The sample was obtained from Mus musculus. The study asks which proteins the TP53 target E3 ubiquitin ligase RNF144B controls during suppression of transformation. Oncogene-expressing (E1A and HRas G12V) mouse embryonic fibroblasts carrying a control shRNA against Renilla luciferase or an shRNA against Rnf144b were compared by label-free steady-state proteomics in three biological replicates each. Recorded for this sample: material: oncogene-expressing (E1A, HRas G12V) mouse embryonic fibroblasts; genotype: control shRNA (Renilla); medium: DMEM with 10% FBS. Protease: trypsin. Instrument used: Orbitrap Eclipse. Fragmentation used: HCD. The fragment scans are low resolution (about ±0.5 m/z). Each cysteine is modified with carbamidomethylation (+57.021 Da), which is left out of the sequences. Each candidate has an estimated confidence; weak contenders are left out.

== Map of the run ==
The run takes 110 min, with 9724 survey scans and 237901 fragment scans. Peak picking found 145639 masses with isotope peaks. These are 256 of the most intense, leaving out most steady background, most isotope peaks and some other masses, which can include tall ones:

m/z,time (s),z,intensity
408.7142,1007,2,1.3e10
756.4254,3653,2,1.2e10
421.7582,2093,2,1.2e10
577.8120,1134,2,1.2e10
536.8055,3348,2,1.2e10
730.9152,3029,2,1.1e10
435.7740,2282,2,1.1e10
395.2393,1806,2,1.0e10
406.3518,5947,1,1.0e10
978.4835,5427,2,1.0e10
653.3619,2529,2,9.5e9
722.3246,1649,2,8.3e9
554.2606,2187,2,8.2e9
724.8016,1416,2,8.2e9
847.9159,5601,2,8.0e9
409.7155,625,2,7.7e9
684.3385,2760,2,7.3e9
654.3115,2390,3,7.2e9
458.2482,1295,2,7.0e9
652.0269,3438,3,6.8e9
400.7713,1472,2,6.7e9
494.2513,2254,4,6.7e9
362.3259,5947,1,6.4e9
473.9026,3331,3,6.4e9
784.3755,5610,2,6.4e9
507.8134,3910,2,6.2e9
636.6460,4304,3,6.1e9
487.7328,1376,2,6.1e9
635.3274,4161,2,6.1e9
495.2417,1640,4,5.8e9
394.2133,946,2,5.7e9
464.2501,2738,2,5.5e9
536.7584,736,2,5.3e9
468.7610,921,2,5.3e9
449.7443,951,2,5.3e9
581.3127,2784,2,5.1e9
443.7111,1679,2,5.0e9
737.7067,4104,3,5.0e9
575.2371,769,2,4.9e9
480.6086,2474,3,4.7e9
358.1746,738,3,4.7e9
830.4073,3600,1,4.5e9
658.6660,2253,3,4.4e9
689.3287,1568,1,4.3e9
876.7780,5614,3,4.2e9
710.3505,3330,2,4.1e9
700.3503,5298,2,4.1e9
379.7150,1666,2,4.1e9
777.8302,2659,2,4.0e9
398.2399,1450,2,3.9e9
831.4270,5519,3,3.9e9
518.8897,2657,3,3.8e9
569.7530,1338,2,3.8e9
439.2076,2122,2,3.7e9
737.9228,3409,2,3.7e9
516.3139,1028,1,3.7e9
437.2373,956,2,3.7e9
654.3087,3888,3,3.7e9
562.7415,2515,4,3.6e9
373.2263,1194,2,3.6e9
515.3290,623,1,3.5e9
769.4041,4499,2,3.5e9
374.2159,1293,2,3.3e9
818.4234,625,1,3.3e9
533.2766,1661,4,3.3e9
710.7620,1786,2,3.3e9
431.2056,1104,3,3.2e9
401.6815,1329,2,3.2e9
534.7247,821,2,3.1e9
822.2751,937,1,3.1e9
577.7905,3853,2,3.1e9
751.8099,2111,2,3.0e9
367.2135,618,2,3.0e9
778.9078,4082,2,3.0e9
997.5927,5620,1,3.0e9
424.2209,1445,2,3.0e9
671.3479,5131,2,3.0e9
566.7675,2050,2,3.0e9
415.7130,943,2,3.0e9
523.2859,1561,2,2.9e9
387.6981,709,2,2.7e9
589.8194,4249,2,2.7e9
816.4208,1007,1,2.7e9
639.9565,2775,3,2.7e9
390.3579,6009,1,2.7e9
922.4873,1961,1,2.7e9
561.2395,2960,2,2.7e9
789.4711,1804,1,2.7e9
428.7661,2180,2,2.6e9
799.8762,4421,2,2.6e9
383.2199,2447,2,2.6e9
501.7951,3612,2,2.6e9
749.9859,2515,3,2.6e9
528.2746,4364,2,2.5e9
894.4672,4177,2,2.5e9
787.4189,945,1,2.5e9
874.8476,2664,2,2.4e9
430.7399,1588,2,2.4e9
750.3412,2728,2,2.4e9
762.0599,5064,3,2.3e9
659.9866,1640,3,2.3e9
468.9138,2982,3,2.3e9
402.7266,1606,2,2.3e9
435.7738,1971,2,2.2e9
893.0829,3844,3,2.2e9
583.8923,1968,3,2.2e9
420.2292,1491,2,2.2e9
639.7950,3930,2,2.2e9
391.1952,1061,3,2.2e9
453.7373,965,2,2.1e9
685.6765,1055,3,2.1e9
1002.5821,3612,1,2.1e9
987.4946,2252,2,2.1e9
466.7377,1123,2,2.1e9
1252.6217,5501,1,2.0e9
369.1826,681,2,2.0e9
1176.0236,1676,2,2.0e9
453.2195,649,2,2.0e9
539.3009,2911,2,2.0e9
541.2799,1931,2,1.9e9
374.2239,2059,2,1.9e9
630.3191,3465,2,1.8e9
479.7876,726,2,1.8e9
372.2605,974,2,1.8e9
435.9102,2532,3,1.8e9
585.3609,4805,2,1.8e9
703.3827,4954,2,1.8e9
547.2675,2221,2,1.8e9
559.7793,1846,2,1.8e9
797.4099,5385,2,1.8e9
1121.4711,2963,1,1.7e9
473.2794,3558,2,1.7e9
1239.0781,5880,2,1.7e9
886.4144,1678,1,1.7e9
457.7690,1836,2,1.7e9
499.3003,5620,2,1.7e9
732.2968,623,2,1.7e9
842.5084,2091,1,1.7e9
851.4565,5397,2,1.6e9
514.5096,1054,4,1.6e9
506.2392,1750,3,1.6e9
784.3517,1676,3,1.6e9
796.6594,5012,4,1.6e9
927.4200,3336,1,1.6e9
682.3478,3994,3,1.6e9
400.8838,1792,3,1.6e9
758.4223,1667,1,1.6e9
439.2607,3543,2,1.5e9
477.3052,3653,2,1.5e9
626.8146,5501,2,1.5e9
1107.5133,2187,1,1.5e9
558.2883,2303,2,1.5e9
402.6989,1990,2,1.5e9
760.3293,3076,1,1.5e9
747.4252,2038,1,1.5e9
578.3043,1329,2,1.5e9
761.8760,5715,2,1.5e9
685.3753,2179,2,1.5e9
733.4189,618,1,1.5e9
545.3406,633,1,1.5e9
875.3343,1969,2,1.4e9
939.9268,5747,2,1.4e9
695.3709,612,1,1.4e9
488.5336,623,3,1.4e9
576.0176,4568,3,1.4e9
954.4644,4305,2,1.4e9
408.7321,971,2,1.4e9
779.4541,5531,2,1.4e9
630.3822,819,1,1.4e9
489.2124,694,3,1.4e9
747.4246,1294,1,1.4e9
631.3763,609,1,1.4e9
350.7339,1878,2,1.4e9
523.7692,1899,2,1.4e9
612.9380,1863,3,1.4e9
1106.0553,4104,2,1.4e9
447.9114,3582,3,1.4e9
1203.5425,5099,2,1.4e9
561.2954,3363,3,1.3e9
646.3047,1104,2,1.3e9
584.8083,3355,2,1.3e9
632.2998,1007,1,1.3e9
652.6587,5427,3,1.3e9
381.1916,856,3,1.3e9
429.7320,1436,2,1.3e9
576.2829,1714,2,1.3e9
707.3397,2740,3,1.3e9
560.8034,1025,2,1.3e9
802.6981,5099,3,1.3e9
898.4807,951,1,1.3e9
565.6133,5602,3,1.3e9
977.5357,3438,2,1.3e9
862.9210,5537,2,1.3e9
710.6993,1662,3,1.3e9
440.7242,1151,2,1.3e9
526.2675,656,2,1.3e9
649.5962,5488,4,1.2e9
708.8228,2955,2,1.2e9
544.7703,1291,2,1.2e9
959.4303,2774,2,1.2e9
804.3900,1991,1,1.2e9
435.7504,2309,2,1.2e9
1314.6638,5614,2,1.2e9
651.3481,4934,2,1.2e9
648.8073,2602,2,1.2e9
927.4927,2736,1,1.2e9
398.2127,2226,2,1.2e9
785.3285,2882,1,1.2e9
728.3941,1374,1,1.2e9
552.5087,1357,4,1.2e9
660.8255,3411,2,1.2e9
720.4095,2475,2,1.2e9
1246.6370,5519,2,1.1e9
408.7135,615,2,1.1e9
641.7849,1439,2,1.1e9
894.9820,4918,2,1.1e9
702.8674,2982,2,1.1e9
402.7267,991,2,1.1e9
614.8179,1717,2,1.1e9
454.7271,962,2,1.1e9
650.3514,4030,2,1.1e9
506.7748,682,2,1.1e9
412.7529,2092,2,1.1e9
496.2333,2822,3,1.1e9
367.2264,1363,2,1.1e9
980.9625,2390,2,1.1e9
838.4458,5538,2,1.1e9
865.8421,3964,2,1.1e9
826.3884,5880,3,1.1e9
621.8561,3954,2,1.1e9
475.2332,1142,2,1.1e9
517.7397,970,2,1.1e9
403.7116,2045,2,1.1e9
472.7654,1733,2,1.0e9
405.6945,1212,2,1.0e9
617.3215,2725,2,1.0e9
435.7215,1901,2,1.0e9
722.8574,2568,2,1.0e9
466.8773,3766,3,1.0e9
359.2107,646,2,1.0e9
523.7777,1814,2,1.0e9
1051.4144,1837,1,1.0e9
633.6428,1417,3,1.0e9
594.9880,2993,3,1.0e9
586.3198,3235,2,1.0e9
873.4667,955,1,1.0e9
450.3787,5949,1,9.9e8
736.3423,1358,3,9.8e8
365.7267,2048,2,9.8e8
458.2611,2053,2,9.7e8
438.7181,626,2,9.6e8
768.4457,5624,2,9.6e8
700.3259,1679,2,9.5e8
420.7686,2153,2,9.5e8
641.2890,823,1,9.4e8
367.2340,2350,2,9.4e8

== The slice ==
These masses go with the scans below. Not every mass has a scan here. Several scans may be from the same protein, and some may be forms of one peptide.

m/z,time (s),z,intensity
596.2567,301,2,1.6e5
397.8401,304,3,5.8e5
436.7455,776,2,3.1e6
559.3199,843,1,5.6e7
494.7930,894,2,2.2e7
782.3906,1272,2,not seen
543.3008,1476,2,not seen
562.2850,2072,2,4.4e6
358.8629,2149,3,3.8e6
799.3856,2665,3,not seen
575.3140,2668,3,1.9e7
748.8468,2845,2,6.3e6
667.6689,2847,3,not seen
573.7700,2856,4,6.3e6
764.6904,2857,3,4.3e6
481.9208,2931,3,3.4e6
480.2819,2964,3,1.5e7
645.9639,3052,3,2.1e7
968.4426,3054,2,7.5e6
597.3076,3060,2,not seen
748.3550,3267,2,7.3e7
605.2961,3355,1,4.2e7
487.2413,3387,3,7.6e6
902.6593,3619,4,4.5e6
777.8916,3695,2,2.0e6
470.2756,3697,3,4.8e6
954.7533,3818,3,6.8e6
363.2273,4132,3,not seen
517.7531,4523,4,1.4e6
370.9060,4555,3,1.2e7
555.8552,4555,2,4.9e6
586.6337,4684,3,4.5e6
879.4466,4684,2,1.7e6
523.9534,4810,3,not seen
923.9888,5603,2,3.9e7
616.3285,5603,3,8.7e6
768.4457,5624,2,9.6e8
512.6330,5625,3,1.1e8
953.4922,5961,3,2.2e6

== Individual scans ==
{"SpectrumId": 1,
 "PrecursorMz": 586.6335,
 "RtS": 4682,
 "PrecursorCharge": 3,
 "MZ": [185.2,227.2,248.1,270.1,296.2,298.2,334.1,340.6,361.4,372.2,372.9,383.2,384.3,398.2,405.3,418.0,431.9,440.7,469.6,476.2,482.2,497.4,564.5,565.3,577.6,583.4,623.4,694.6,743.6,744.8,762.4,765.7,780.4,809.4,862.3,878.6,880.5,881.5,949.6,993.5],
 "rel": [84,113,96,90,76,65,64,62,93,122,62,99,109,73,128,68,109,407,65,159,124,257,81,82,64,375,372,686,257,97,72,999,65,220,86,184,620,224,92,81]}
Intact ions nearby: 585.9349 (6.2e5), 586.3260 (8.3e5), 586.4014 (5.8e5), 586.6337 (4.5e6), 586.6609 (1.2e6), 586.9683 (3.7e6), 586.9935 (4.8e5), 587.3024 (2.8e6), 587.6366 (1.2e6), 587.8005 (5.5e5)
Labelled peaks: 248.1 y2, 361.4 y3, 476.2 y4, 623.4 y5, 694.6 y6, 765.7 y7, 383.2 y7^2, 878.6 y8, 949.6 y9, 296.2 b3, 482.2 b4, 583.4 b5, 340.6 b6^2, 809.4 b7, 405.3 b7^2, 880.5 b8, 440.7 b8^2, 993.5 b9, 497.4 b9^2, 565.3 b5-H2O, 881.5 b8 M+1
Likeliest peptide: SAHWTPEALAAFDLTK
Est. probability: 99%
Protein: BRO1 domain-containing protein BROX (Brox, Q8K2Q7)

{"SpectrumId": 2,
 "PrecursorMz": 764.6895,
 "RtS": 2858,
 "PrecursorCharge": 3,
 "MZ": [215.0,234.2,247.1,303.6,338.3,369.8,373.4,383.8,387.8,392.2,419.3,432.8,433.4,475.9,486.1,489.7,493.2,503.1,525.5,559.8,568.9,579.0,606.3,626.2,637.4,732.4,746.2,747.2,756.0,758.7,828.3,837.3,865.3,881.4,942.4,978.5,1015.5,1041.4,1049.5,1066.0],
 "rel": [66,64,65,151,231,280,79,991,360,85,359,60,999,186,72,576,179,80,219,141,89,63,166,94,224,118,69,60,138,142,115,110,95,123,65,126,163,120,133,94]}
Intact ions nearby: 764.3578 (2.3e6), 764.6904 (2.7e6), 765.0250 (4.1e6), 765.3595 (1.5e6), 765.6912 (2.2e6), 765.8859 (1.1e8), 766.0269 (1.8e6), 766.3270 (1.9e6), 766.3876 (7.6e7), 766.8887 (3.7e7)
Labelled peaks: 637.4 y5, 881.4 y7, 1041.4 y8, 493.2 b4, 247.1 b4^2, 606.3 b5, 303.6 b5^2, 865.3 b7, 433.4 b7^2, 978.5 b8, 489.7 b8^2, 1049.5 b9, 525.5 b9^2, 568.9 b10^2, 626.2 b11^2, 828.3 b14^2, 942.4 b16^2, 392.2 y3-NH3, 559.8 b10-H2O^2, 383.8 b6^2 or y6^2, 758.7 parent-H2O^3
Likeliest peptide: RQAHLCVLASN(deam)CDEPMYVK
Est. probability: 98%
Protein: Small ribosomal subunit protein eS12 (Rps12, P63323)

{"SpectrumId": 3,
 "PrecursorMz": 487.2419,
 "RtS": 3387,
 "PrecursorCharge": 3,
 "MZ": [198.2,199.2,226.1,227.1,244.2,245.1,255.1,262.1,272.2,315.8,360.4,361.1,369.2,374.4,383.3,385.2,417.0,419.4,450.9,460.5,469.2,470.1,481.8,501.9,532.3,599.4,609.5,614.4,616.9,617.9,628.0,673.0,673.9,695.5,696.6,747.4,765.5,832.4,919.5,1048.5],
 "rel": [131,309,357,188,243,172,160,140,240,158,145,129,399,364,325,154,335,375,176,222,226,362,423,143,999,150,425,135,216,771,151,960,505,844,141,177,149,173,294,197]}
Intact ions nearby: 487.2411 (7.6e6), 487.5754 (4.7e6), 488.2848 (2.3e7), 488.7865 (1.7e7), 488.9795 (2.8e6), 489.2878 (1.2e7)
Labelled peaks: 272.2 y2, 419.4 y3, 532.3 y4, 695.5 y5, 832.4 y6, 417.0 y6^2, 919.5 y7, 460.5 y7^2, 1048.5 y8, 617.9 y9^2, 226.1 b2, 765.5 b6, 383.3 b6^2, 255.1 y2-NH3, 374.4 b6-H2O^2, 198.2 a2, 696.6 y5 M+1
Likeliest peptide: PQWESHYLFPR
Est. probability: 99%
Protein: Nucleolar complex protein 4 homolog (Noc4l, Q8BHY2)

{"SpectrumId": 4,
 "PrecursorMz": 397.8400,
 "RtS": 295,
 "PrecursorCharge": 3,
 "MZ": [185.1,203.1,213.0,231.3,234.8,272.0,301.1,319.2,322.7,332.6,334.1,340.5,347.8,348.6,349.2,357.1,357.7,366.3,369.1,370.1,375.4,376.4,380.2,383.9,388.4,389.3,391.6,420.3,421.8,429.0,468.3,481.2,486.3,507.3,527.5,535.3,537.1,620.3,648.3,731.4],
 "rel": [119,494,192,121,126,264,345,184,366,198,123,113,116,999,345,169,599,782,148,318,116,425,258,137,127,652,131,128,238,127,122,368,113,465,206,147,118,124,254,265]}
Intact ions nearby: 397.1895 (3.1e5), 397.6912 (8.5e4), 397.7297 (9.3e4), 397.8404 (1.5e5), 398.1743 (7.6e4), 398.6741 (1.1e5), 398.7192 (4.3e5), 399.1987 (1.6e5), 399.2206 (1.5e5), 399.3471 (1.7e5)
Labelled peaks: 420.3 y3, 507.3 y4, 322.7 y5^2, 731.4 y6, 366.3 y6^2, 481.2 y8^2, 231.3 b2, 203.1 a2
Likeliest peptide: TETESHSNMR
Est. probability: 99%
Protein: Pericentriolar material 1 protein (Pcm1, Q9R0L6)

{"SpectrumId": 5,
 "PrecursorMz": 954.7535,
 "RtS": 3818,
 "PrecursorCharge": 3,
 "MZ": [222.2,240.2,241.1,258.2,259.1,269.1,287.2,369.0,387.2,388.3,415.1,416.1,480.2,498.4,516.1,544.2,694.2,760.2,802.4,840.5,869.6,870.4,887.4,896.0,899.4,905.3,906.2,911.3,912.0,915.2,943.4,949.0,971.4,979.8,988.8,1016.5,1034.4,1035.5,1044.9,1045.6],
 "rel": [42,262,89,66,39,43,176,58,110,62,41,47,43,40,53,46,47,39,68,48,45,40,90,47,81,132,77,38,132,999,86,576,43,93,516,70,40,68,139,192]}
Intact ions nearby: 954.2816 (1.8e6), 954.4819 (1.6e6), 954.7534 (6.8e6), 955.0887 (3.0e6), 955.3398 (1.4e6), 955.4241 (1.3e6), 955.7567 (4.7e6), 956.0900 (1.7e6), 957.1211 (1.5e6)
Labelled peaks: 287.2 y2, 416.1 y3, 544.2 y4, 760.2 y6, 915.2 y15^2, 988.8 y16^2, 1044.9 y17^2, 912.0 y22^3, 258.2 b2, 387.2 b3, 516.1 b4, 887.4 b7, 1034.4 b8, 905.3 b22^3, 269.1 y2-H2O, 240.2 b2-H2O, 1016.5 b8-H2O, 899.4 b22-H2O^3 or b22-NH3^3, 979.8 y16-H2O^2 or y16-NH3^2, 949.0 parent-H2O^3
Likeliest peptide: EKEEEELFPESERPEMLSEQEHM
Est. probability: 99%
Protein: Poly(U)-binding-splicing factor PUF60 (Puf60, Q3UEB3)

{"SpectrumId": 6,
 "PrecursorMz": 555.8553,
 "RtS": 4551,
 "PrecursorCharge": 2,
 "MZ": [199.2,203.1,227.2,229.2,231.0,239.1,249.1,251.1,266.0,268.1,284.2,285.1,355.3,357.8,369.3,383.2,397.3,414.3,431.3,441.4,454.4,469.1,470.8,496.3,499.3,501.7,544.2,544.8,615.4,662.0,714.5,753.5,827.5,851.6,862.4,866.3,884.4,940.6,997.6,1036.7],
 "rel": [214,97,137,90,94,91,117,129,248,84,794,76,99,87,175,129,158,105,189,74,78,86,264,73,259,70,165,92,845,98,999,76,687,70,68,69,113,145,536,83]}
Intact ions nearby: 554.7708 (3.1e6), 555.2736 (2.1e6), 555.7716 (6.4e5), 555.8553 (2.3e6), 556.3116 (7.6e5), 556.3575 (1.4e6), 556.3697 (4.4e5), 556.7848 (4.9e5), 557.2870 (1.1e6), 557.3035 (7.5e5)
Labelled peaks: 431.3 y3, 544.2 y4, 615.4 y5, 714.5 y6, 357.8 y6^2, 827.5 y7, 940.6 y8, 470.8 y8^2, 997.6 y9, 499.3 y9^2, 397.3 b4, 496.3 b5, 369.3 a4, 284.2 y2 or b3, 414.3 y7^2 or y3-NH3
Likeliest peptide: IGLLVAIFHK
Est. probability: 99%
Protein: Protein S100-A6 (S100a6, P14069)

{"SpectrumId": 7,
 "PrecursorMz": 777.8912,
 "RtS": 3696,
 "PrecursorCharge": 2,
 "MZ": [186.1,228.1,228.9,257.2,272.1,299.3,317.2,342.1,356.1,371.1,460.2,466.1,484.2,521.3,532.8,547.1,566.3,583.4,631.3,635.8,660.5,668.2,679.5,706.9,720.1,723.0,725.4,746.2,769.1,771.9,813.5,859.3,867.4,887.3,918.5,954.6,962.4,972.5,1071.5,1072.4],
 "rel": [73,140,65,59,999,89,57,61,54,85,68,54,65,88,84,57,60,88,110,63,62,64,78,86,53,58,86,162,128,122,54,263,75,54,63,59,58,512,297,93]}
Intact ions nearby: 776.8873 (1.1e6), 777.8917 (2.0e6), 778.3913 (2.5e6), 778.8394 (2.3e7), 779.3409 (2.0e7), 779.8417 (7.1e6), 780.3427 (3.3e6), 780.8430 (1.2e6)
Labelled peaks: 272.1 y2, 631.3 y5, 746.2 y6, 859.3 y7, 972.5 y8, 1071.5 y9, 228.1 b2, 299.3 b3, 356.1 b4, 583.4 b6, 954.6 y8-H2O, 466.1 b5-H2O, 566.3 b6-NH3, 679.5 b7-NH3, 769.1 parent-H2O^2, 1072.4 y9 M+1
Likeliest peptide: LNAGQVLLDEDDPR
Est. probability: 99%
Protein: Serine/threonine-protein kinase SMG1 (Smg1, Q8BKX6)

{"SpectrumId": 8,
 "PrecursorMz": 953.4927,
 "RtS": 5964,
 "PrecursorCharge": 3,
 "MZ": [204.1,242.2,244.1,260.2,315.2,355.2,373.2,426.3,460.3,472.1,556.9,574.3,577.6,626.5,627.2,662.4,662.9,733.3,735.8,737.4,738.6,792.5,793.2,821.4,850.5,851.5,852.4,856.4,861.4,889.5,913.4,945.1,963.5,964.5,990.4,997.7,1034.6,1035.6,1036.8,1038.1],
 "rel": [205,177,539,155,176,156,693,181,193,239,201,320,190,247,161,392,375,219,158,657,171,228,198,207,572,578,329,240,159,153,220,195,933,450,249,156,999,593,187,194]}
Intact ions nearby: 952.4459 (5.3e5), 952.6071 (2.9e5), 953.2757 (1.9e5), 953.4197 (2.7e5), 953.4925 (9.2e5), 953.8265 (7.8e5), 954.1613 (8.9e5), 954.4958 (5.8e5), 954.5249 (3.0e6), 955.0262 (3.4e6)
Labelled peaks: 260.2 y2, 460.3 y4, 574.3 y5, 737.4 y6, 850.5 y7, 963.5 y8, 1034.6 y9, 244.1 b2, 373.2 b3, 472.1 b4, 733.3 b6, 861.4 b7, 990.4 b8, 662.4 b11^2, 735.8 b12^2, 792.5 b13^2, 856.4 b15^2, 913.4 b16^2, 242.2 y2-H2O, 355.2 b3-H2O, 964.5 y8 M+1, 1035.6 y9 M+1
Likeliest peptide: DQEVNFQEYVAFLGALALIYNEALK
Est. probability: 99%
Protein: Protein S100-A6 (S100a6, P14069)

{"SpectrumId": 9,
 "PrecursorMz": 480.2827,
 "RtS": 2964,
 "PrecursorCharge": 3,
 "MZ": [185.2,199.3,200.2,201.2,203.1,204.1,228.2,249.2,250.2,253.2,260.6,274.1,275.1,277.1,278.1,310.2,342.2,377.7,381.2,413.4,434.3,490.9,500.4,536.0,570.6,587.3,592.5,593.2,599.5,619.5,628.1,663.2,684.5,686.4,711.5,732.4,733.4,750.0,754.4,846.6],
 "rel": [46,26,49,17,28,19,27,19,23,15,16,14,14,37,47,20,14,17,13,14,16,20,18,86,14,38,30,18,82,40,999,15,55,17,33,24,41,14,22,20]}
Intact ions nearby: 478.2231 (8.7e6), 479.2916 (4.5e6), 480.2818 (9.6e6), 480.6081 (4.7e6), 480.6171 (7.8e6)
Labelled peaks: 711.5 y6, 490.9 y8^2, 599.5 y10^2, 628.1 y11^2, 684.5 y12^2, 185.2 b2
Likeliest peptide: ALGGCIRPNVILR
Est. probability: 99%
Protein: tRNA (34-2'-O)-methyltransferase regulator WDR6 (Wdr6, Q99ME2)

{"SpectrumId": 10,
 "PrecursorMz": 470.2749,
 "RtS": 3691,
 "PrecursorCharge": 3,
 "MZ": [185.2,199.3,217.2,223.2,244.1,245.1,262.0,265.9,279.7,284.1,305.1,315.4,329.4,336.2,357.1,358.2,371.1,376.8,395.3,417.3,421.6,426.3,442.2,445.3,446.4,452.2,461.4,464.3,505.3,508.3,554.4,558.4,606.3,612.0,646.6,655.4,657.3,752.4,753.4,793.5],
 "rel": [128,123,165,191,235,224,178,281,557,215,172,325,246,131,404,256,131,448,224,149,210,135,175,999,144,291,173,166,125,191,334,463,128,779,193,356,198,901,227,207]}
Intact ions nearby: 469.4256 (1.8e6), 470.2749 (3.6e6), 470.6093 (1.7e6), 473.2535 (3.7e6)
Labelled peaks: 395.3 y3, 508.3 y4, 655.4 y5, 752.4 y6, 376.8 y6^2, 426.3 y7^2, 445.3 b4, 558.4 b5, 279.7 b5^2, 657.3 b6, 329.4 b6^2, 442.2 b8-H2O^2, 223.2 a2 or b4^2, 417.3 y7-H2O^2 or a4, 464.3 parent-H2O^3, 446.4 b4 M+1, 753.4 y6 M+1
Likeliest peptide: HLGHLVPFIFTK
Est. probability: 99%
Protein: Tryptophan--tRNA ligase, cytoplasmic (Wars1, P32921)

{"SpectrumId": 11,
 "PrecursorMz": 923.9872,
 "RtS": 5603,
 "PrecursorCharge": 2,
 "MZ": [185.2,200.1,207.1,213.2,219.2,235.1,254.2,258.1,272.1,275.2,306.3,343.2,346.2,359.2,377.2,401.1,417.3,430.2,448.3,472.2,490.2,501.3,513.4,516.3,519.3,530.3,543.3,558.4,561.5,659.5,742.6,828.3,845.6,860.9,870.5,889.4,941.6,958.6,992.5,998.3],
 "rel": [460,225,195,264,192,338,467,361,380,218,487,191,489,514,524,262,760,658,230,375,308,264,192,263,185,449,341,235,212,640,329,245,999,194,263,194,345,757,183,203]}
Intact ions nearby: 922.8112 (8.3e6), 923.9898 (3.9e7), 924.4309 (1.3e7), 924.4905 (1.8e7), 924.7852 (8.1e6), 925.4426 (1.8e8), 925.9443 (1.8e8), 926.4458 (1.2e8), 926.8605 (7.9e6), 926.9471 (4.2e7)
Labelled peaks: 275.2 y2, 346.2 y3, 417.3 y4, 530.3 y5, 659.5 y6, 845.6 y7, 958.6 y8, 185.2 b2, 272.1 b3, 490.2 b5, 561.5 b6, 889.4 b9, 254.2 b3-H2O, 401.1 b4-H2O, 472.2 b5-H2O, 543.3 b6-H2O
Likeliest peptide: ALSFAAAQELWELAAQK
Est. probability: 99%
Protein: Biliverdin reductase A (Blvra, Q9CY64)

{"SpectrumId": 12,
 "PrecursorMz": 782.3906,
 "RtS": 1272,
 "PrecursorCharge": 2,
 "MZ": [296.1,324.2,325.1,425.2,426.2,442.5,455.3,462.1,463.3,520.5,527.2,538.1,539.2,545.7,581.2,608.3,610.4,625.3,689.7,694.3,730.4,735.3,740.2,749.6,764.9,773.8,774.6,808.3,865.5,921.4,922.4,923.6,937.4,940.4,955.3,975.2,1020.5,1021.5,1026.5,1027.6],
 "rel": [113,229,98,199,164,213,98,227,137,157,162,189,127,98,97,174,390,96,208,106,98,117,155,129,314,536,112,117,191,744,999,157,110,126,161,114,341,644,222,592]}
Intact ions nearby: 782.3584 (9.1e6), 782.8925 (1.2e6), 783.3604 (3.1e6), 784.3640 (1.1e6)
Labelled peaks: 610.4 y6, 1026.5 y10, 324.2 b3, 425.2 b4, 625.3 b6, 694.3 b7-H2O, 296.1 a3, 773.8 parent-H2O^2
Likeliest peptide: ADHTLSSLEPAHSAK
Est. probability: 99%
Protein: BRO1 domain-containing protein BROX (Brox, Q8K2Q7)

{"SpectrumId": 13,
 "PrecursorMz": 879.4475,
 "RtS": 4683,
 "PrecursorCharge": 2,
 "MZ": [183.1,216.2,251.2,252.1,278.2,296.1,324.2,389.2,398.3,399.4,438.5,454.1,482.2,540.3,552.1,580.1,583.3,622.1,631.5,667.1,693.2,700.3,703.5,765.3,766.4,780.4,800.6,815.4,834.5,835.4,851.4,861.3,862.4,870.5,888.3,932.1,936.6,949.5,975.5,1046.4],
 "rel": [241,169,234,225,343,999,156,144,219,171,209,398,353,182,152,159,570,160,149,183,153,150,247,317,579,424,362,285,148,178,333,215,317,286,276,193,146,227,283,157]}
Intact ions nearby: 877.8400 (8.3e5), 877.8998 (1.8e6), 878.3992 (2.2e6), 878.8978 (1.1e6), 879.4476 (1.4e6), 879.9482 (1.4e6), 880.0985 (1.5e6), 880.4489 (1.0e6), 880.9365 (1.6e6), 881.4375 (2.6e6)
Same neutral mass as scan 1, at another charge and at about the same time. The peaks in common include that scan's b3, b4, b5, y7 and y9.
Labelled peaks: 765.3 y7, 949.5 y9, 540.3 y10^2, 800.6 y14^2, 296.1 b3, 482.2 b4, 583.3 b5, 278.2 b3-H2O, 862.4 b8-H2O, 975.5 b9-H2O, 870.5 parent-H2O^2
Likeliest peptide: SAHWTPEALAAFDLTK
Est. probability: 85%
Protein: BRO1 domain-containing protein BROX (Brox, Q8K2Q7)

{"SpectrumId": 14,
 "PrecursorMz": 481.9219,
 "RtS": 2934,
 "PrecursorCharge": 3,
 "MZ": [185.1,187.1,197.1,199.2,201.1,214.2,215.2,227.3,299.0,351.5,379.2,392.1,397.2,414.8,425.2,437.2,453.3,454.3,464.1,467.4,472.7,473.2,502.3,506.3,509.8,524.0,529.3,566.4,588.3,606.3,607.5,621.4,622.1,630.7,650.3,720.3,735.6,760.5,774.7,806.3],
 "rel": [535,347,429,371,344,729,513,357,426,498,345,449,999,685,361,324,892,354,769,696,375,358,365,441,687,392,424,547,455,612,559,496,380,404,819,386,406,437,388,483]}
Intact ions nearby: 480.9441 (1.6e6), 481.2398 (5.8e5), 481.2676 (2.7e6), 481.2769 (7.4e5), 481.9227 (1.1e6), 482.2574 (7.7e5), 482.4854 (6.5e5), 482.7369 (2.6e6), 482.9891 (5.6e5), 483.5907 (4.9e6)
Labelled peaks: 392.1 y3, 529.3 y4, 806.3 y6, 453.3 y7^2, 509.8 y8^2, 566.4 y9^2, 630.7 y10^2, 185.1 b2
Likeliest peptide: ALQLLVNYHGCR
Est. probability: 99%
Protein: Alpha-tocopherol transfer protein-like (Ttpal, Q9D3D0)

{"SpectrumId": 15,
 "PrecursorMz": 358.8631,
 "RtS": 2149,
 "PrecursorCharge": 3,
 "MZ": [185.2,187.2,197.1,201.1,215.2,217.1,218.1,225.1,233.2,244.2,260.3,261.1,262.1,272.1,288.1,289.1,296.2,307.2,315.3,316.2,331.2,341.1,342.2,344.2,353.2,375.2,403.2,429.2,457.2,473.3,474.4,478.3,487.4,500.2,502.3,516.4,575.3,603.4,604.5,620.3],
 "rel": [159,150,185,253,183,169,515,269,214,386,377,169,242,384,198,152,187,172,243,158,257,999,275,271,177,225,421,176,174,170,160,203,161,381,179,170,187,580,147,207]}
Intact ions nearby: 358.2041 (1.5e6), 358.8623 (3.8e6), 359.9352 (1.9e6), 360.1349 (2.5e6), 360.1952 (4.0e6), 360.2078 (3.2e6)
Labelled peaks: 218.1 y2, 331.2 y3, 478.3 y4, 575.3 y5, 288.1 y5^2, 502.3 y9^2, 296.2 b3, 500.2 b5, 429.2 b8^2, 201.1 y2-NH3, 353.2 parent-H2O^3
Likeliest peptide: ASHFGPFIAK
Est. probability: 99%
Protein: Alpha-tocopherol transfer protein-like (Ttpal, Q9D3D0)

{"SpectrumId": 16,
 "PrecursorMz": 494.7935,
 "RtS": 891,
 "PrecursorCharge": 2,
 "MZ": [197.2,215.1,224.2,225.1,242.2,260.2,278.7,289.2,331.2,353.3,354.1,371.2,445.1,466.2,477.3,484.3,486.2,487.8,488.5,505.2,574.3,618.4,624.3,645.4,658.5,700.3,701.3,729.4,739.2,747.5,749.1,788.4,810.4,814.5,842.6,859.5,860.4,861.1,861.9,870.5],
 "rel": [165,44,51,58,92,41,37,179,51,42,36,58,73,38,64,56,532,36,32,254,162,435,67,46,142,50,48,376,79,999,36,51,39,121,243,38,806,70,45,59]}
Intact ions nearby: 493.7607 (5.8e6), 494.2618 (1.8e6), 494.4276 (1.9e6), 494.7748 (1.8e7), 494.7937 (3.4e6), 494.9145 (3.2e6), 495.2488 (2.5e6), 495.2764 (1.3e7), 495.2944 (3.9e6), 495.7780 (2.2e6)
Labelled peaks: 331.2 y3, 618.4 y6, 747.5 y7, 860.4 y8, 242.2 b2, 371.2 b3, 658.5 b6, 814.5 b8, 842.6 y8-H2O, 224.2 b2-H2O, 225.1 b2-NH3, 353.3 b3-H2O, 486.2 parent-H2O^2
Likeliest peptide: KLESLSGVR
Est. probability: 80%
Alternative assignments: KLELSSGVR - 15%
Two adjacent residues could be the other way round.
Protein: Major intrinsically disordered Notch2-binding receptor 1 (Minar1, Q8K3V7), if the peptide is right

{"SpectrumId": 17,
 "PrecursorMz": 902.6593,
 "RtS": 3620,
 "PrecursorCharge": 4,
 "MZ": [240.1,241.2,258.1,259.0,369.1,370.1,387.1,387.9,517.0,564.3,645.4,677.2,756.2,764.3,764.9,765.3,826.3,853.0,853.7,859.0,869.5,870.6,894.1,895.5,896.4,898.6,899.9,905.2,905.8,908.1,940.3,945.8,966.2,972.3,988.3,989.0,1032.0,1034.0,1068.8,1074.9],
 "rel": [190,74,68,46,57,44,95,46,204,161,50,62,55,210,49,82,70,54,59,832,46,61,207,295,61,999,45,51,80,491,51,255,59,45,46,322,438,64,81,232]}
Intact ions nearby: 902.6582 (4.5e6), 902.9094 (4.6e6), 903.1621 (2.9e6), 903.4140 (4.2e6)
Labelled peaks: 564.3 y6, 677.2 y7, 764.3 y8, 895.5 y9, 517.0 y10^2, 859.0 y23^3, 908.1 y24^3, 945.8 y25^3, 1074.9 y28^3, 258.1 b2, 387.1 b3, 240.1 b2-H2O, 369.1 b3-H2O, 756.2 b6-H2O, 896.4 y9 M+1
Likeliest peptide: EKEEEELFPESERPEMLSEQEHMSISGSSAR
Est. probability: 99%
Protein: Poly(U)-binding-splicing factor PUF60 (Puf60, Q3UEB3)

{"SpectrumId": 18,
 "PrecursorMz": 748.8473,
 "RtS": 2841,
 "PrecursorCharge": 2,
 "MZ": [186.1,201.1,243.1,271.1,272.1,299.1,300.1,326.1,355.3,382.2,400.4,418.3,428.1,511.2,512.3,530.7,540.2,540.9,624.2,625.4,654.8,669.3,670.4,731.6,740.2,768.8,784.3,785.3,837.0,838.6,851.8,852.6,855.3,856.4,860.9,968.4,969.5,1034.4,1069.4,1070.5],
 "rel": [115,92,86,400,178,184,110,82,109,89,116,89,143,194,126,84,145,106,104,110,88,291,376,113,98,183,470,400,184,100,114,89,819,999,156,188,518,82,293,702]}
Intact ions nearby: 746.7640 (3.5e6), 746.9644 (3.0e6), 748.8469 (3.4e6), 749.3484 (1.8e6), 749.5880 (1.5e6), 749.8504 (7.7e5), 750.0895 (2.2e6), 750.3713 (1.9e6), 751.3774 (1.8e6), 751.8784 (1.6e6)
Labelled peaks: 540.2 y4, 669.3 y5, 784.3 y6, 855.3 y7, 968.4 y8, 1069.4 y9, 186.1 b3, 299.1 b4, 511.2 b6-H2O, 624.2 b7-H2O, 271.1 a4, 428.1 b5 or y7^2, 740.2 parent-H2O^2
Likeliest peptide: AGGIETIAN(deam)EYSDR
Est. probability: 98%
Protein: Heat shock 70 kDa protein 4 (Hspa4, Q61316)

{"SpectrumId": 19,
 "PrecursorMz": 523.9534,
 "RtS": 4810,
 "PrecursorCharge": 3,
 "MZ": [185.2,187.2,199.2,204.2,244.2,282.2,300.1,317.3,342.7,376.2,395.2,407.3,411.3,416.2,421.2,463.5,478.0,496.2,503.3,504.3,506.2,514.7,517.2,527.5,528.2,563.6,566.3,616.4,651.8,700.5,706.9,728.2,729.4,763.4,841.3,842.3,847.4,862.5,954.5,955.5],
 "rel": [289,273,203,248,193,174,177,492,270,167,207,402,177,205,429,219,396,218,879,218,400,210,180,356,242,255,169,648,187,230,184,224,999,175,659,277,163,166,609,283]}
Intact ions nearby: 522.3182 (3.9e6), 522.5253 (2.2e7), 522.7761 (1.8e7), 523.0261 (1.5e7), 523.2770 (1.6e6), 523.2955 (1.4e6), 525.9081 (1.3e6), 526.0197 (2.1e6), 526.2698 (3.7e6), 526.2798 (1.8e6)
Labelled peaks: 204.2 y2, 317.3 y3, 416.2 y4, 503.3 y5, 616.4 y6, 651.8 y11^2, 700.5 y12^2, 841.3 b7, 421.2 b7^2, 954.5 b8, 478.0 b8^2, 187.2 y2-NH3, 729.4 y7 or y13^2, 504.3 y5 M+1, 842.3 b7 M+1, 955.5 b8 M+1
Likeliest peptide: IGPHCFELLSVLGK
Est. probability: 99%
Protein: Ribosomal protein S6 kinase beta-2 (Rps6kb2, Q9Z1M4)

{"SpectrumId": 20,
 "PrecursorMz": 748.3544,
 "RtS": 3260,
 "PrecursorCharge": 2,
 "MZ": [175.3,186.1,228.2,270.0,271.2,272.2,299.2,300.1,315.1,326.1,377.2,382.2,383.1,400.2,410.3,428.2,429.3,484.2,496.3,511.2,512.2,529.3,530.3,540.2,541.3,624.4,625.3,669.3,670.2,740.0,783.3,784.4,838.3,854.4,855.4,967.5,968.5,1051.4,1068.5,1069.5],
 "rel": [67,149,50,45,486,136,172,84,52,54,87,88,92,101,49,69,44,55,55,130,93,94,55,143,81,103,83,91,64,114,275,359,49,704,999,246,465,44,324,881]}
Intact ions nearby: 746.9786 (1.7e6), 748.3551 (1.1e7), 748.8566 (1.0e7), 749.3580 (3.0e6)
Compared with scan 18, this peptide measures about 0.99 Da lighter. Recurring here: scan 18's b3, b4, y4 and y5.
Labelled peaks: 175.3 y1, 377.2 y3, 540.2 y4, 669.3 y5, 783.3 y6, 854.4 y7, 967.5 y8, 484.2 y8^2, 1068.5 y9, 186.1 b3, 299.2 b4, 428.2 b5, 529.3 b6, 1051.4 y9-NH3, 410.3 b5-H2O, 511.2 b6-H2O, 624.4 b7-H2O, 271.2 a4, 400.2 a5
Likeliest peptide: AGGIETIANEYSDR
Est. probability: 99%
Protein: Heat shock 70 kDa protein 4 (Hspa4, Q61316)

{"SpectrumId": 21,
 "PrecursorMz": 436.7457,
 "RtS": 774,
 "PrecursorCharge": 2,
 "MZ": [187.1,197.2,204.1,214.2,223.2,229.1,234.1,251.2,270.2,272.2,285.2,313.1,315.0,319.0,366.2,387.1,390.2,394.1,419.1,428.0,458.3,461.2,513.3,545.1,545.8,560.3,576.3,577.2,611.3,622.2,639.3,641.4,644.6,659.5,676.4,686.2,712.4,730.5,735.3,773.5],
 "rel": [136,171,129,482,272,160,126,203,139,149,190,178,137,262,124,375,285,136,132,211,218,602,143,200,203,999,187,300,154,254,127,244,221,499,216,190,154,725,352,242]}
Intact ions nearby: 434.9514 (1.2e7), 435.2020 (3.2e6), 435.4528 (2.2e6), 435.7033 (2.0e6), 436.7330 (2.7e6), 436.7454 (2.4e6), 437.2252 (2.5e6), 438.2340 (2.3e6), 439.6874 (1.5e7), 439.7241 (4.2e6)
Labelled peaks: 319.0 y3, 390.2 y4, 461.2 y5, 560.3 y6, 659.5 y7, 730.5 y8, 214.2 b3, 313.1 b4, 611.3 b8, 641.4 y7-H2O, 712.4 y8-H2O, 285.2 a4, 428.0 parent-H2O^2
Likeliest peptide: AAAVVAAGDK
Est. probability: 99%
Protein: Poly(U)-binding-splicing factor PUF60 (Puf60, Q3UEB3)

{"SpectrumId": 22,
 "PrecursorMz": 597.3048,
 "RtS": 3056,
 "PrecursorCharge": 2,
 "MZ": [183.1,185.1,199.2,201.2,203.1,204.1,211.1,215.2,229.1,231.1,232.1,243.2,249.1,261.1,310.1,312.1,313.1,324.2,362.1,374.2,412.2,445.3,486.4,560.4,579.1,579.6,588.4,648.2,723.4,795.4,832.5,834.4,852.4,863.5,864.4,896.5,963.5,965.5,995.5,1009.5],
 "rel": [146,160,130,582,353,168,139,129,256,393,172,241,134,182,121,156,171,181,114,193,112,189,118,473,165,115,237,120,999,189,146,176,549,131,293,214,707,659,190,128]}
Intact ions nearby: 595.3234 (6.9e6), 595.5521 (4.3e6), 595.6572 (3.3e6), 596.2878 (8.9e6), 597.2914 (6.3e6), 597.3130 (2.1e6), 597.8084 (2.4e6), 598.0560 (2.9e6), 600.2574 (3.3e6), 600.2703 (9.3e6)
Labelled peaks: 204.1 y2, 261.1 y3, 374.2 y4, 445.3 y5, 560.4 y6, 723.4 y7, 362.1 y7^2, 852.4 y8, 965.5 y9, 229.1 b2, 243.2 y3-H2O, 834.4 y8-H2O, 211.1 b2-H2O, 324.2 b3-H2O, 201.2 a2, 588.4 parent-H2O^2
Likeliest peptide: EVLEYN(deam)ALGGK
Est. probability: 99%
Protein: Farnesyl pyrophosphate synthase (Fdps, Q920E5)

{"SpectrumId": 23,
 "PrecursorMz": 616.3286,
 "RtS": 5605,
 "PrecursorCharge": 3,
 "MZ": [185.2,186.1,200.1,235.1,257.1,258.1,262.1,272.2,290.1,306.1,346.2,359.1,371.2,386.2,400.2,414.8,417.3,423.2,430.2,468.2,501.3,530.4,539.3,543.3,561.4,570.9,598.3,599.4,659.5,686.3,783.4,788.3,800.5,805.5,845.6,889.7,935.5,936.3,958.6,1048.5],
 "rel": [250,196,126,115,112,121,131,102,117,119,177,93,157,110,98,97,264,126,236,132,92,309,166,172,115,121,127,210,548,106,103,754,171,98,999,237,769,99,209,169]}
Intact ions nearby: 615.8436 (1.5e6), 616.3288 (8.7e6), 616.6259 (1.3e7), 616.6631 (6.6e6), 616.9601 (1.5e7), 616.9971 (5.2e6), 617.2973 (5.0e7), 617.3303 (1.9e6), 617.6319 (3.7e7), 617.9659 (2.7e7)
The same neutral mass as scan 11, in a different charge state and at about the same time. Shared peaks include scan 11's b3, b6, b9, y3, y4, y5, y7 and y8.
Labelled peaks: 346.2 y3, 417.3 y4, 530.4 y5, 845.6 y7, 958.6 y8, 788.3 y14^2, 185.2 b2, 272.2 b3, 561.4 b6, 889.7 b9, 258.1 y2-NH3, 400.2 y4-NH3, 543.3 b6-H2O, 659.5 y6 or b12^2
Likeliest peptide: ALSFAAAQELWELAAQK
Est. probability: 99%
Protein: Biliverdin reductase A (Blvra, Q9CY64)

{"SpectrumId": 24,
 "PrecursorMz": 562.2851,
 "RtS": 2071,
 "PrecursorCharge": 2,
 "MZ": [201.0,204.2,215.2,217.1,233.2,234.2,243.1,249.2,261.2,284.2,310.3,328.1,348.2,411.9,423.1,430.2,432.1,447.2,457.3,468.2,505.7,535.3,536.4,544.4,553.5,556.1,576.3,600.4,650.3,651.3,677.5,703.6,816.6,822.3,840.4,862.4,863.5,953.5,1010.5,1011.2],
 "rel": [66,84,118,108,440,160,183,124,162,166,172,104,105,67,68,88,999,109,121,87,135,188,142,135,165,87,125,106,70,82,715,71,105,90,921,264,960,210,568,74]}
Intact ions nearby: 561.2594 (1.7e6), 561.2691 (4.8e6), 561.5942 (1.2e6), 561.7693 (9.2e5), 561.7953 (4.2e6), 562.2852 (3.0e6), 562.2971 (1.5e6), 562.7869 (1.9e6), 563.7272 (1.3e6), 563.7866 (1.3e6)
Labelled peaks: 204.2 y2, 576.3 y5, 677.5 y6, 840.4 y7, 953.5 y8, 1010.5 y9, 505.7 y9^2, 284.2 b3, 822.3 y7-H2O, 411.9 y7-H2O^2, 430.2 y4-NH3 or b4-NH3, 447.2 y4 or b4, 553.5 parent-H2O^2
Likeliest peptide: LGLYTENEGK
Est. probability: 99%
Protein: a variant or close relative of Heat shock 70 kDa protein 4 (Hspa4, Q61316)

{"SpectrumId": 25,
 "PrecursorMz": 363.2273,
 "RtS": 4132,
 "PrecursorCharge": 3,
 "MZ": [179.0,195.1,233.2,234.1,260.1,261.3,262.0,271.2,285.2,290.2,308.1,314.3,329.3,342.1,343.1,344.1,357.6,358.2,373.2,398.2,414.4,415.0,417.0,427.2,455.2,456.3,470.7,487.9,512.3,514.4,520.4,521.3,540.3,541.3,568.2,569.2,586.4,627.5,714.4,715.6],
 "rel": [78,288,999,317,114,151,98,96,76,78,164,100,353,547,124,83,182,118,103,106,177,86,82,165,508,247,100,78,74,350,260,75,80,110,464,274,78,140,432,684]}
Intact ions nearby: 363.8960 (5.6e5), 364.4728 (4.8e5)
Labelled peaks: 260.1 y2, 373.2 y3, 520.4 y4, 329.3 y5^2, 714.4 y6, 414.4 y7^2, 487.9 y8^2, 568.2 b5, 415.0 b7^2, 233.2 a2, 358.2 b6^2 or y6^2, 521.3 y4 M+1
Likeliest peptide: LFIGHFLLK
Est. probability: 99%
Protein: Nucleolar MIF4G domain-containing protein 1 (Nom1, Q3UFM5)

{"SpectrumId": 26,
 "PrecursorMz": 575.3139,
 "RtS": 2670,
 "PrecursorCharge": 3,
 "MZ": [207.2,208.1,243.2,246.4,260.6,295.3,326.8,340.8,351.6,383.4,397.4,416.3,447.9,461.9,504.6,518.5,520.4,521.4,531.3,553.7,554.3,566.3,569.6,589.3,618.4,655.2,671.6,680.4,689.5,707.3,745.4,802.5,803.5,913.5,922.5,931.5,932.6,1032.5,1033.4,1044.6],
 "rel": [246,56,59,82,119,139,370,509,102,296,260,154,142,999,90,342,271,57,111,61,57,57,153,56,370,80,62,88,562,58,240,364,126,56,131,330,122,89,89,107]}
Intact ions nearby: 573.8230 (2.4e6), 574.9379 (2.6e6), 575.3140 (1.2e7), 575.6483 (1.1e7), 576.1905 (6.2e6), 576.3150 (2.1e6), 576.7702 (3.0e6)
Labelled peaks: 416.3 y3, 531.3 y4, 618.4 y5, 689.5 y6, 802.5 y7, 931.5 y8, 1044.6 y9, 671.6 y11^2, 447.9 y11^3, 383.4 b3, 520.4 b4, 260.6 b4^2, 680.4 b5, 340.8 b5^2, 397.4 b6^2, 922.5 b7, 461.9 b7^2, 518.5 b8^2, 553.7 b9^2, 655.2 b11^2, 913.5 y8-H2O, 569.6 parent-H2O^3, 521.4 b4 M+1, 803.5 y7 M+1, 932.6 y8 M+1
Likeliest peptide: RILHCLELASDIQR
Est. probability: 99%
Protein: Biliverdin reductase A (Blvra, Q9CY64)

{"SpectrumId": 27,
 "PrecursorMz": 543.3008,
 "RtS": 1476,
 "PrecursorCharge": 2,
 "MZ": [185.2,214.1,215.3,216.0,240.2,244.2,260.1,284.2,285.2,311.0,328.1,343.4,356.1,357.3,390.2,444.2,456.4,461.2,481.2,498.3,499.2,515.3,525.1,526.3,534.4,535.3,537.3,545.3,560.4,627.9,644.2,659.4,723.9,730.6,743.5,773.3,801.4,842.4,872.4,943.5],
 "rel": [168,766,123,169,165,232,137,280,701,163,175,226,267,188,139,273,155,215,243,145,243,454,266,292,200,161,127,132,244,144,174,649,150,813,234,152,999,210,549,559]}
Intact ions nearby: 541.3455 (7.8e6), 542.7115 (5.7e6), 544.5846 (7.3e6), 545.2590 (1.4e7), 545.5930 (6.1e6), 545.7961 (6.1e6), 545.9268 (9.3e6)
Compared with scan 21, the neutral mass is about 213.11 Da heavier. Shared peaks include scan 21's b3, y4, y5, y6, y7 and y8. Shifted by that mass: scan 21's b4 to 526.3 (b7 here).
Labelled peaks: 390.2 y4, 461.2 y5, 560.4 y6, 659.4 y7, 730.6 y8, 801.4 y9, 872.4 y10, 943.5 y11, 214.1 b3, 285.2 b4, 356.1 b5, 526.3 b7, 244.2 y2-H2O, 444.2 y5-NH3, 328.1 a5, 534.4 parent-H2O^2
Likeliest peptide: AAAAAAVVAAGDK
Est. probability: 99%
Protein: Poly(U)-binding-splicing factor PUF60 (Puf60, Q3UEB3)

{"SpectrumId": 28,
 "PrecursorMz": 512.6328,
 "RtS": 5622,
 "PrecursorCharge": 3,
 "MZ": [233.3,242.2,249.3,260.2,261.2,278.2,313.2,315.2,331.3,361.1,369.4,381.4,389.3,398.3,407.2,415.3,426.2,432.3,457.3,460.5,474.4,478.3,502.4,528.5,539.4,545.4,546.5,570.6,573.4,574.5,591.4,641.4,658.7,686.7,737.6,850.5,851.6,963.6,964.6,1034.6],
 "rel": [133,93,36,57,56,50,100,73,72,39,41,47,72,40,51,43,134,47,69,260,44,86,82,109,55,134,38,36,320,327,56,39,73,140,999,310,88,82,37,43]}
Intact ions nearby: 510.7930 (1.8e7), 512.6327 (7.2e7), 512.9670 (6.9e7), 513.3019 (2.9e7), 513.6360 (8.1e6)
Relative to scan 8, this peptide measures about 1322.58 Da lighter. Recurring here: that scan's y2, y4, y6, y7, y8 and y9.
Labelled peaks: 260.2 y2, 331.3 y3, 460.5 y4, 737.6 y6, 369.4 y6^2, 850.5 y7, 963.6 y8, 1034.6 y9, 389.3 b4, 502.4 b5, 573.4 b6, 242.2 y2-H2O, 313.2 y3-H2O, 233.3 a2, 545.4 a6, 574.5 y5 or y10^2, 851.6 y7 M+1, 964.6 y8 M+1
Likeliest peptide: FLGALALIYNEALK
Est. probability: 99%
Protein: Protein S100-A6 (S100a6, P14069)

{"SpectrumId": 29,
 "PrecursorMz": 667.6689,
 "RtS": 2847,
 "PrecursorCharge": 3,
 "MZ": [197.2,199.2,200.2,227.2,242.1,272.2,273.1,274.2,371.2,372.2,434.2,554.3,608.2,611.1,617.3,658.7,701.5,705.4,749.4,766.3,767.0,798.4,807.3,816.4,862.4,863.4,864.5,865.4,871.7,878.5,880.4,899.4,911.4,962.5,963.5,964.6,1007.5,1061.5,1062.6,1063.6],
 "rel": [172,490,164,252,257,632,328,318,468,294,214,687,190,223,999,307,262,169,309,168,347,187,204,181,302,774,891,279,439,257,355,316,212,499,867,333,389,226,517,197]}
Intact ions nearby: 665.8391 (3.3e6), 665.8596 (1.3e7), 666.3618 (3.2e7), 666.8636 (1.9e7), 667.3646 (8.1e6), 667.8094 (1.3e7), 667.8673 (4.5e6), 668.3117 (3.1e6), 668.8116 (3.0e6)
Labelled peaks: 272.2 y2, 658.7 y12^2, 767.0 y14^2, 816.4 y15^2
Likeliest peptide: (ac)-MVPVCGSGLSARLEETPR
Est. probability: 90%
Protein: Homeobox A7 (Hoxa7, G3UZS1)

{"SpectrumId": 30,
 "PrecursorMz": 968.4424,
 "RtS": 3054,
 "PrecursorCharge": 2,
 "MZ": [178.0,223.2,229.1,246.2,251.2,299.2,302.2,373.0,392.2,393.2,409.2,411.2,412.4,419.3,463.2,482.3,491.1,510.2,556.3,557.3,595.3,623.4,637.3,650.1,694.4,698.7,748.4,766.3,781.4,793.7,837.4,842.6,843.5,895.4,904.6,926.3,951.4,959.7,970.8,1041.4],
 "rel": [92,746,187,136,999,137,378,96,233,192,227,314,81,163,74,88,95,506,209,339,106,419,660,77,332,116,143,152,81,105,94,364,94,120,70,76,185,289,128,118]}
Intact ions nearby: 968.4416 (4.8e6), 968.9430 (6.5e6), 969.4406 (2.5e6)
Compared with scan 2, the neutral mass is about 356.18 Da lighter. Recurring here: that scan's y5 and y8. Shifted by that mass, divided by the ion's charge: that scan's b14^2 to 650.1 (b11^2 here).
Labelled peaks: 246.2 y2, 409.2 y3, 637.3 y5, 766.3 y6, 1041.4 y8, 251.2 b2, 411.2 b3, 510.2 b4, 623.4 b5, 694.4 b6, 781.4 b7, 895.4 b8, 650.1 b11^2, 229.1 y2-NH3, 392.2 y3-NH3, 748.4 y6-H2O, 223.2 a2, 482.3 a4, 595.3 a5, 959.7 parent-H2O^2, 412.4 b3 M+1
Likeliest peptide: HLCVLASNCDEPMYVK
Est. probability: 99%
Protein: Small ribosomal subunit protein eS12 (Rps12, P63323)

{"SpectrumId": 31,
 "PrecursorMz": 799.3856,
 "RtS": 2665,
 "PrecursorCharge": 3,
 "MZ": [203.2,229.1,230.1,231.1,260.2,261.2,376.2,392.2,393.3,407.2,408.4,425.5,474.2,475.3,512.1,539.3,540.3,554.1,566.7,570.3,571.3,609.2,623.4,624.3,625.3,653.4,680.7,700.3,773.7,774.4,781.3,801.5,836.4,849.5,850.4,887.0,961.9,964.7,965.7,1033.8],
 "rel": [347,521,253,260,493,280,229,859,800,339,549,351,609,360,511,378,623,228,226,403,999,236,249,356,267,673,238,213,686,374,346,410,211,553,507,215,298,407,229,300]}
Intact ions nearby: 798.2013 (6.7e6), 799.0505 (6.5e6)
Labelled peaks: 474.2 y4, 849.5 y7, 231.1 b2, 680.7 b12^2, 203.2 a2, 566.7 b10^2 or y10-H2O^2, 773.7 b14^2 or y14^2, 964.7 y17^2 or y8
Likeliest peptide: VMVHRPQGPELDADPYDPTEK at M+2
Est. probability: 80%
Protein: Nucleolar complex protein 4 homolog (Noc4l, Q8BHY2), if the peptide is right

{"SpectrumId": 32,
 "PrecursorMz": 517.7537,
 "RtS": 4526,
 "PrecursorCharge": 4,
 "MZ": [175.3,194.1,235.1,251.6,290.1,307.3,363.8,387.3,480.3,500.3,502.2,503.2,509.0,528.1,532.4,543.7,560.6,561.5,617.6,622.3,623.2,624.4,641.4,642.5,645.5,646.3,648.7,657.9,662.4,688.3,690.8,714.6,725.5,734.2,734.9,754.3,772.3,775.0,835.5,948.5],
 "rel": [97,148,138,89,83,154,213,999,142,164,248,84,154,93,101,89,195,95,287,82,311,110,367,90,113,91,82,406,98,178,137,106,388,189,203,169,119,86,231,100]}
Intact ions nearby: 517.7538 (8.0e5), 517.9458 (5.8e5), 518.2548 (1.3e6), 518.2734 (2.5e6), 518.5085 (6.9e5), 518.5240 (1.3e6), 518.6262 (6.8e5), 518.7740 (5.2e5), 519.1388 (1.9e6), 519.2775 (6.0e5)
Labelled peaks: 290.1 y2, 387.3 y3, 194.1 y3^2, 502.2 y4, 251.6 y4^2, 688.3 y6, 835.5 y7, 948.5 y8, 622.3 y11^2, 657.9 y12^2, 714.6 y13^2, 641.4 b6, 754.3 b7, 617.6 b12^2, 690.8 b13^2, 623.2 b6-H2O, 725.5 b14-H2O^2, 775.0 b15-H2O^2, 543.7 y9^2 or y15^3, 503.2 y4 M+1, 642.5 b6 M+1
Likeliest peptide: N(deam)GMHSLIATGHLFSVDPDR
Est. probability: 90%
Protein: Pre-rRNA-processing protein TSR1 homolog (Tsr1, Q5SWD9)

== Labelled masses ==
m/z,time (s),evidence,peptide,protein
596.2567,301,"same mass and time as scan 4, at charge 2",TETESHSNMR,Pcm1
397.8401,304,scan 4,TETESHSNMR,Pcm1
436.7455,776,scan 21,AAAVVAAGDK,Puf60
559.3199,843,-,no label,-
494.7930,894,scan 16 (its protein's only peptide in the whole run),KLESLSGVR (uncertain),"Minar1, if the peptide is right (rests on one peptide)"
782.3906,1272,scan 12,ADHTLSSLEPAHSAK,Brox
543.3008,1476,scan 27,AAAAAAVVAAGDK,Puf60
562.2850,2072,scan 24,LGLYTENEGK,a variant or close relative of Hspa4
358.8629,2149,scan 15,ASHFGPFIAK,Ttpal
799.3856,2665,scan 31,VMVHRPQGPELDADPYDPTEK at M+2 (uncertain),"Noc4l, if the peptide is right"
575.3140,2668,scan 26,RILHCLELASDIQR,Blvra
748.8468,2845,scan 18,AGGIETIAN(deam)EYSDR,Hspa4
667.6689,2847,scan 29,(ac)-MVPVCGSGLSARLEETPR,Hoxa7
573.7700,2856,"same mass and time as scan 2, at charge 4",RQAHLCVLASN(deam)CDEPMYVK,Rps12
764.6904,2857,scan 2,RQAHLCVLASN(deam)CDEPMYVK,Rps12
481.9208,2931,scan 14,ALQLLVNYHGCR,Ttpal
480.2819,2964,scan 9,ALGGCIRPNVILR,Wdr6
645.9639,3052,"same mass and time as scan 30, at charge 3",HLCVLASNCDEPMYVK,Rps12
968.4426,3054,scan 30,HLCVLASNCDEPMYVK,Rps12
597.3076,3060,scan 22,EVLEYN(deam)ALGGK,Fdps
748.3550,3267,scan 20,AGGIETIANEYSDR,Hspa4
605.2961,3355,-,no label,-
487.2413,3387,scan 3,PQWESHYLFPR,Noc4l
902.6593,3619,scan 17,EKEEEELFPESERPEMLSEQEHMSISGSSAR,Puf60
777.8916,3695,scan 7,LNAGQVLLDEDDPR,Smg1
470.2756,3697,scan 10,HLGHLVPFIFTK,Wars1
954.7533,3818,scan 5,EKEEEELFPESERPEMLSEQEHM,Puf60
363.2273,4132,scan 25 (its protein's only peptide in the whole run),LFIGHFLLK,Nom1 (rests on one peptide)
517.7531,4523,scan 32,N(deam)GMHSLIATGHLFSVDPDR,Tsr1
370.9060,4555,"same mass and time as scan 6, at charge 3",IGLLVAIFHK,S100a6
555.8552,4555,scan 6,IGLLVAIFHK,S100a6
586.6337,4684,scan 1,SAHWTPEALAAFDLTK,Brox
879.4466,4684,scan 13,SAHWTPEALAAFDLTK,Brox
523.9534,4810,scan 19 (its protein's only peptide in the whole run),IGPHCFELLSVLGK,Rps6kb2 (rests on one peptide)
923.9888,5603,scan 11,ALSFAAAQELWELAAQK,Blvra
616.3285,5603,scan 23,ALSFAAAQELWELAAQK,Blvra
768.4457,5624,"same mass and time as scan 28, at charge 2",FLGALALIYNEALK,S100a6
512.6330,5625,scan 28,FLGALALIYNEALK,S100a6
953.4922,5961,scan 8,DQEVNFQEYVAFLGALALIYNEALK,S100a6

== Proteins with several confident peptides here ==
- Scans 1, 12 and 13: 2 peptides of BRO1 domain-containing protein BROX (Brox, Q8K2Q7). These scans cover residues 223-237 and 362-377 of its 411 residues.
- Scans 2 and 30: 2 peptides of Small ribosomal subunit protein eS12 (Rps12, P63323). These scans cover residues 45-63 of its 132 residues.
- Scans 5, 17, 21 and 27: 4 peptides of Poly(U)-binding-splicing factor PUF60 (Puf60, Q3UEB3). These scans cover residues 25-37 and 423-453 of its 564 residues.
- Scans 6, 8 and 28: 3 peptides of Protein S100-A6 (S100a6, P14069). These scans cover residues 9-18 and 65-89 of its 89 residues.
- Scans 11, 23 and 26: 2 peptides of Biliverdin reductase A (Blvra, Q9CY64). These scans cover residues 100-116 and 276-289 of its 295 residues.
- Scans 14 and 15: 2 peptides of Alpha-tocopherol transfer protein-like (Ttpal, Q9D3D0). These scans cover residues 96-107 and 198-207 of its 343 residues.
- Scans 18, 20 and 24: 2 peptides of Heat shock 70 kDa protein 4 (Hspa4, Q61316) or of its close relatives.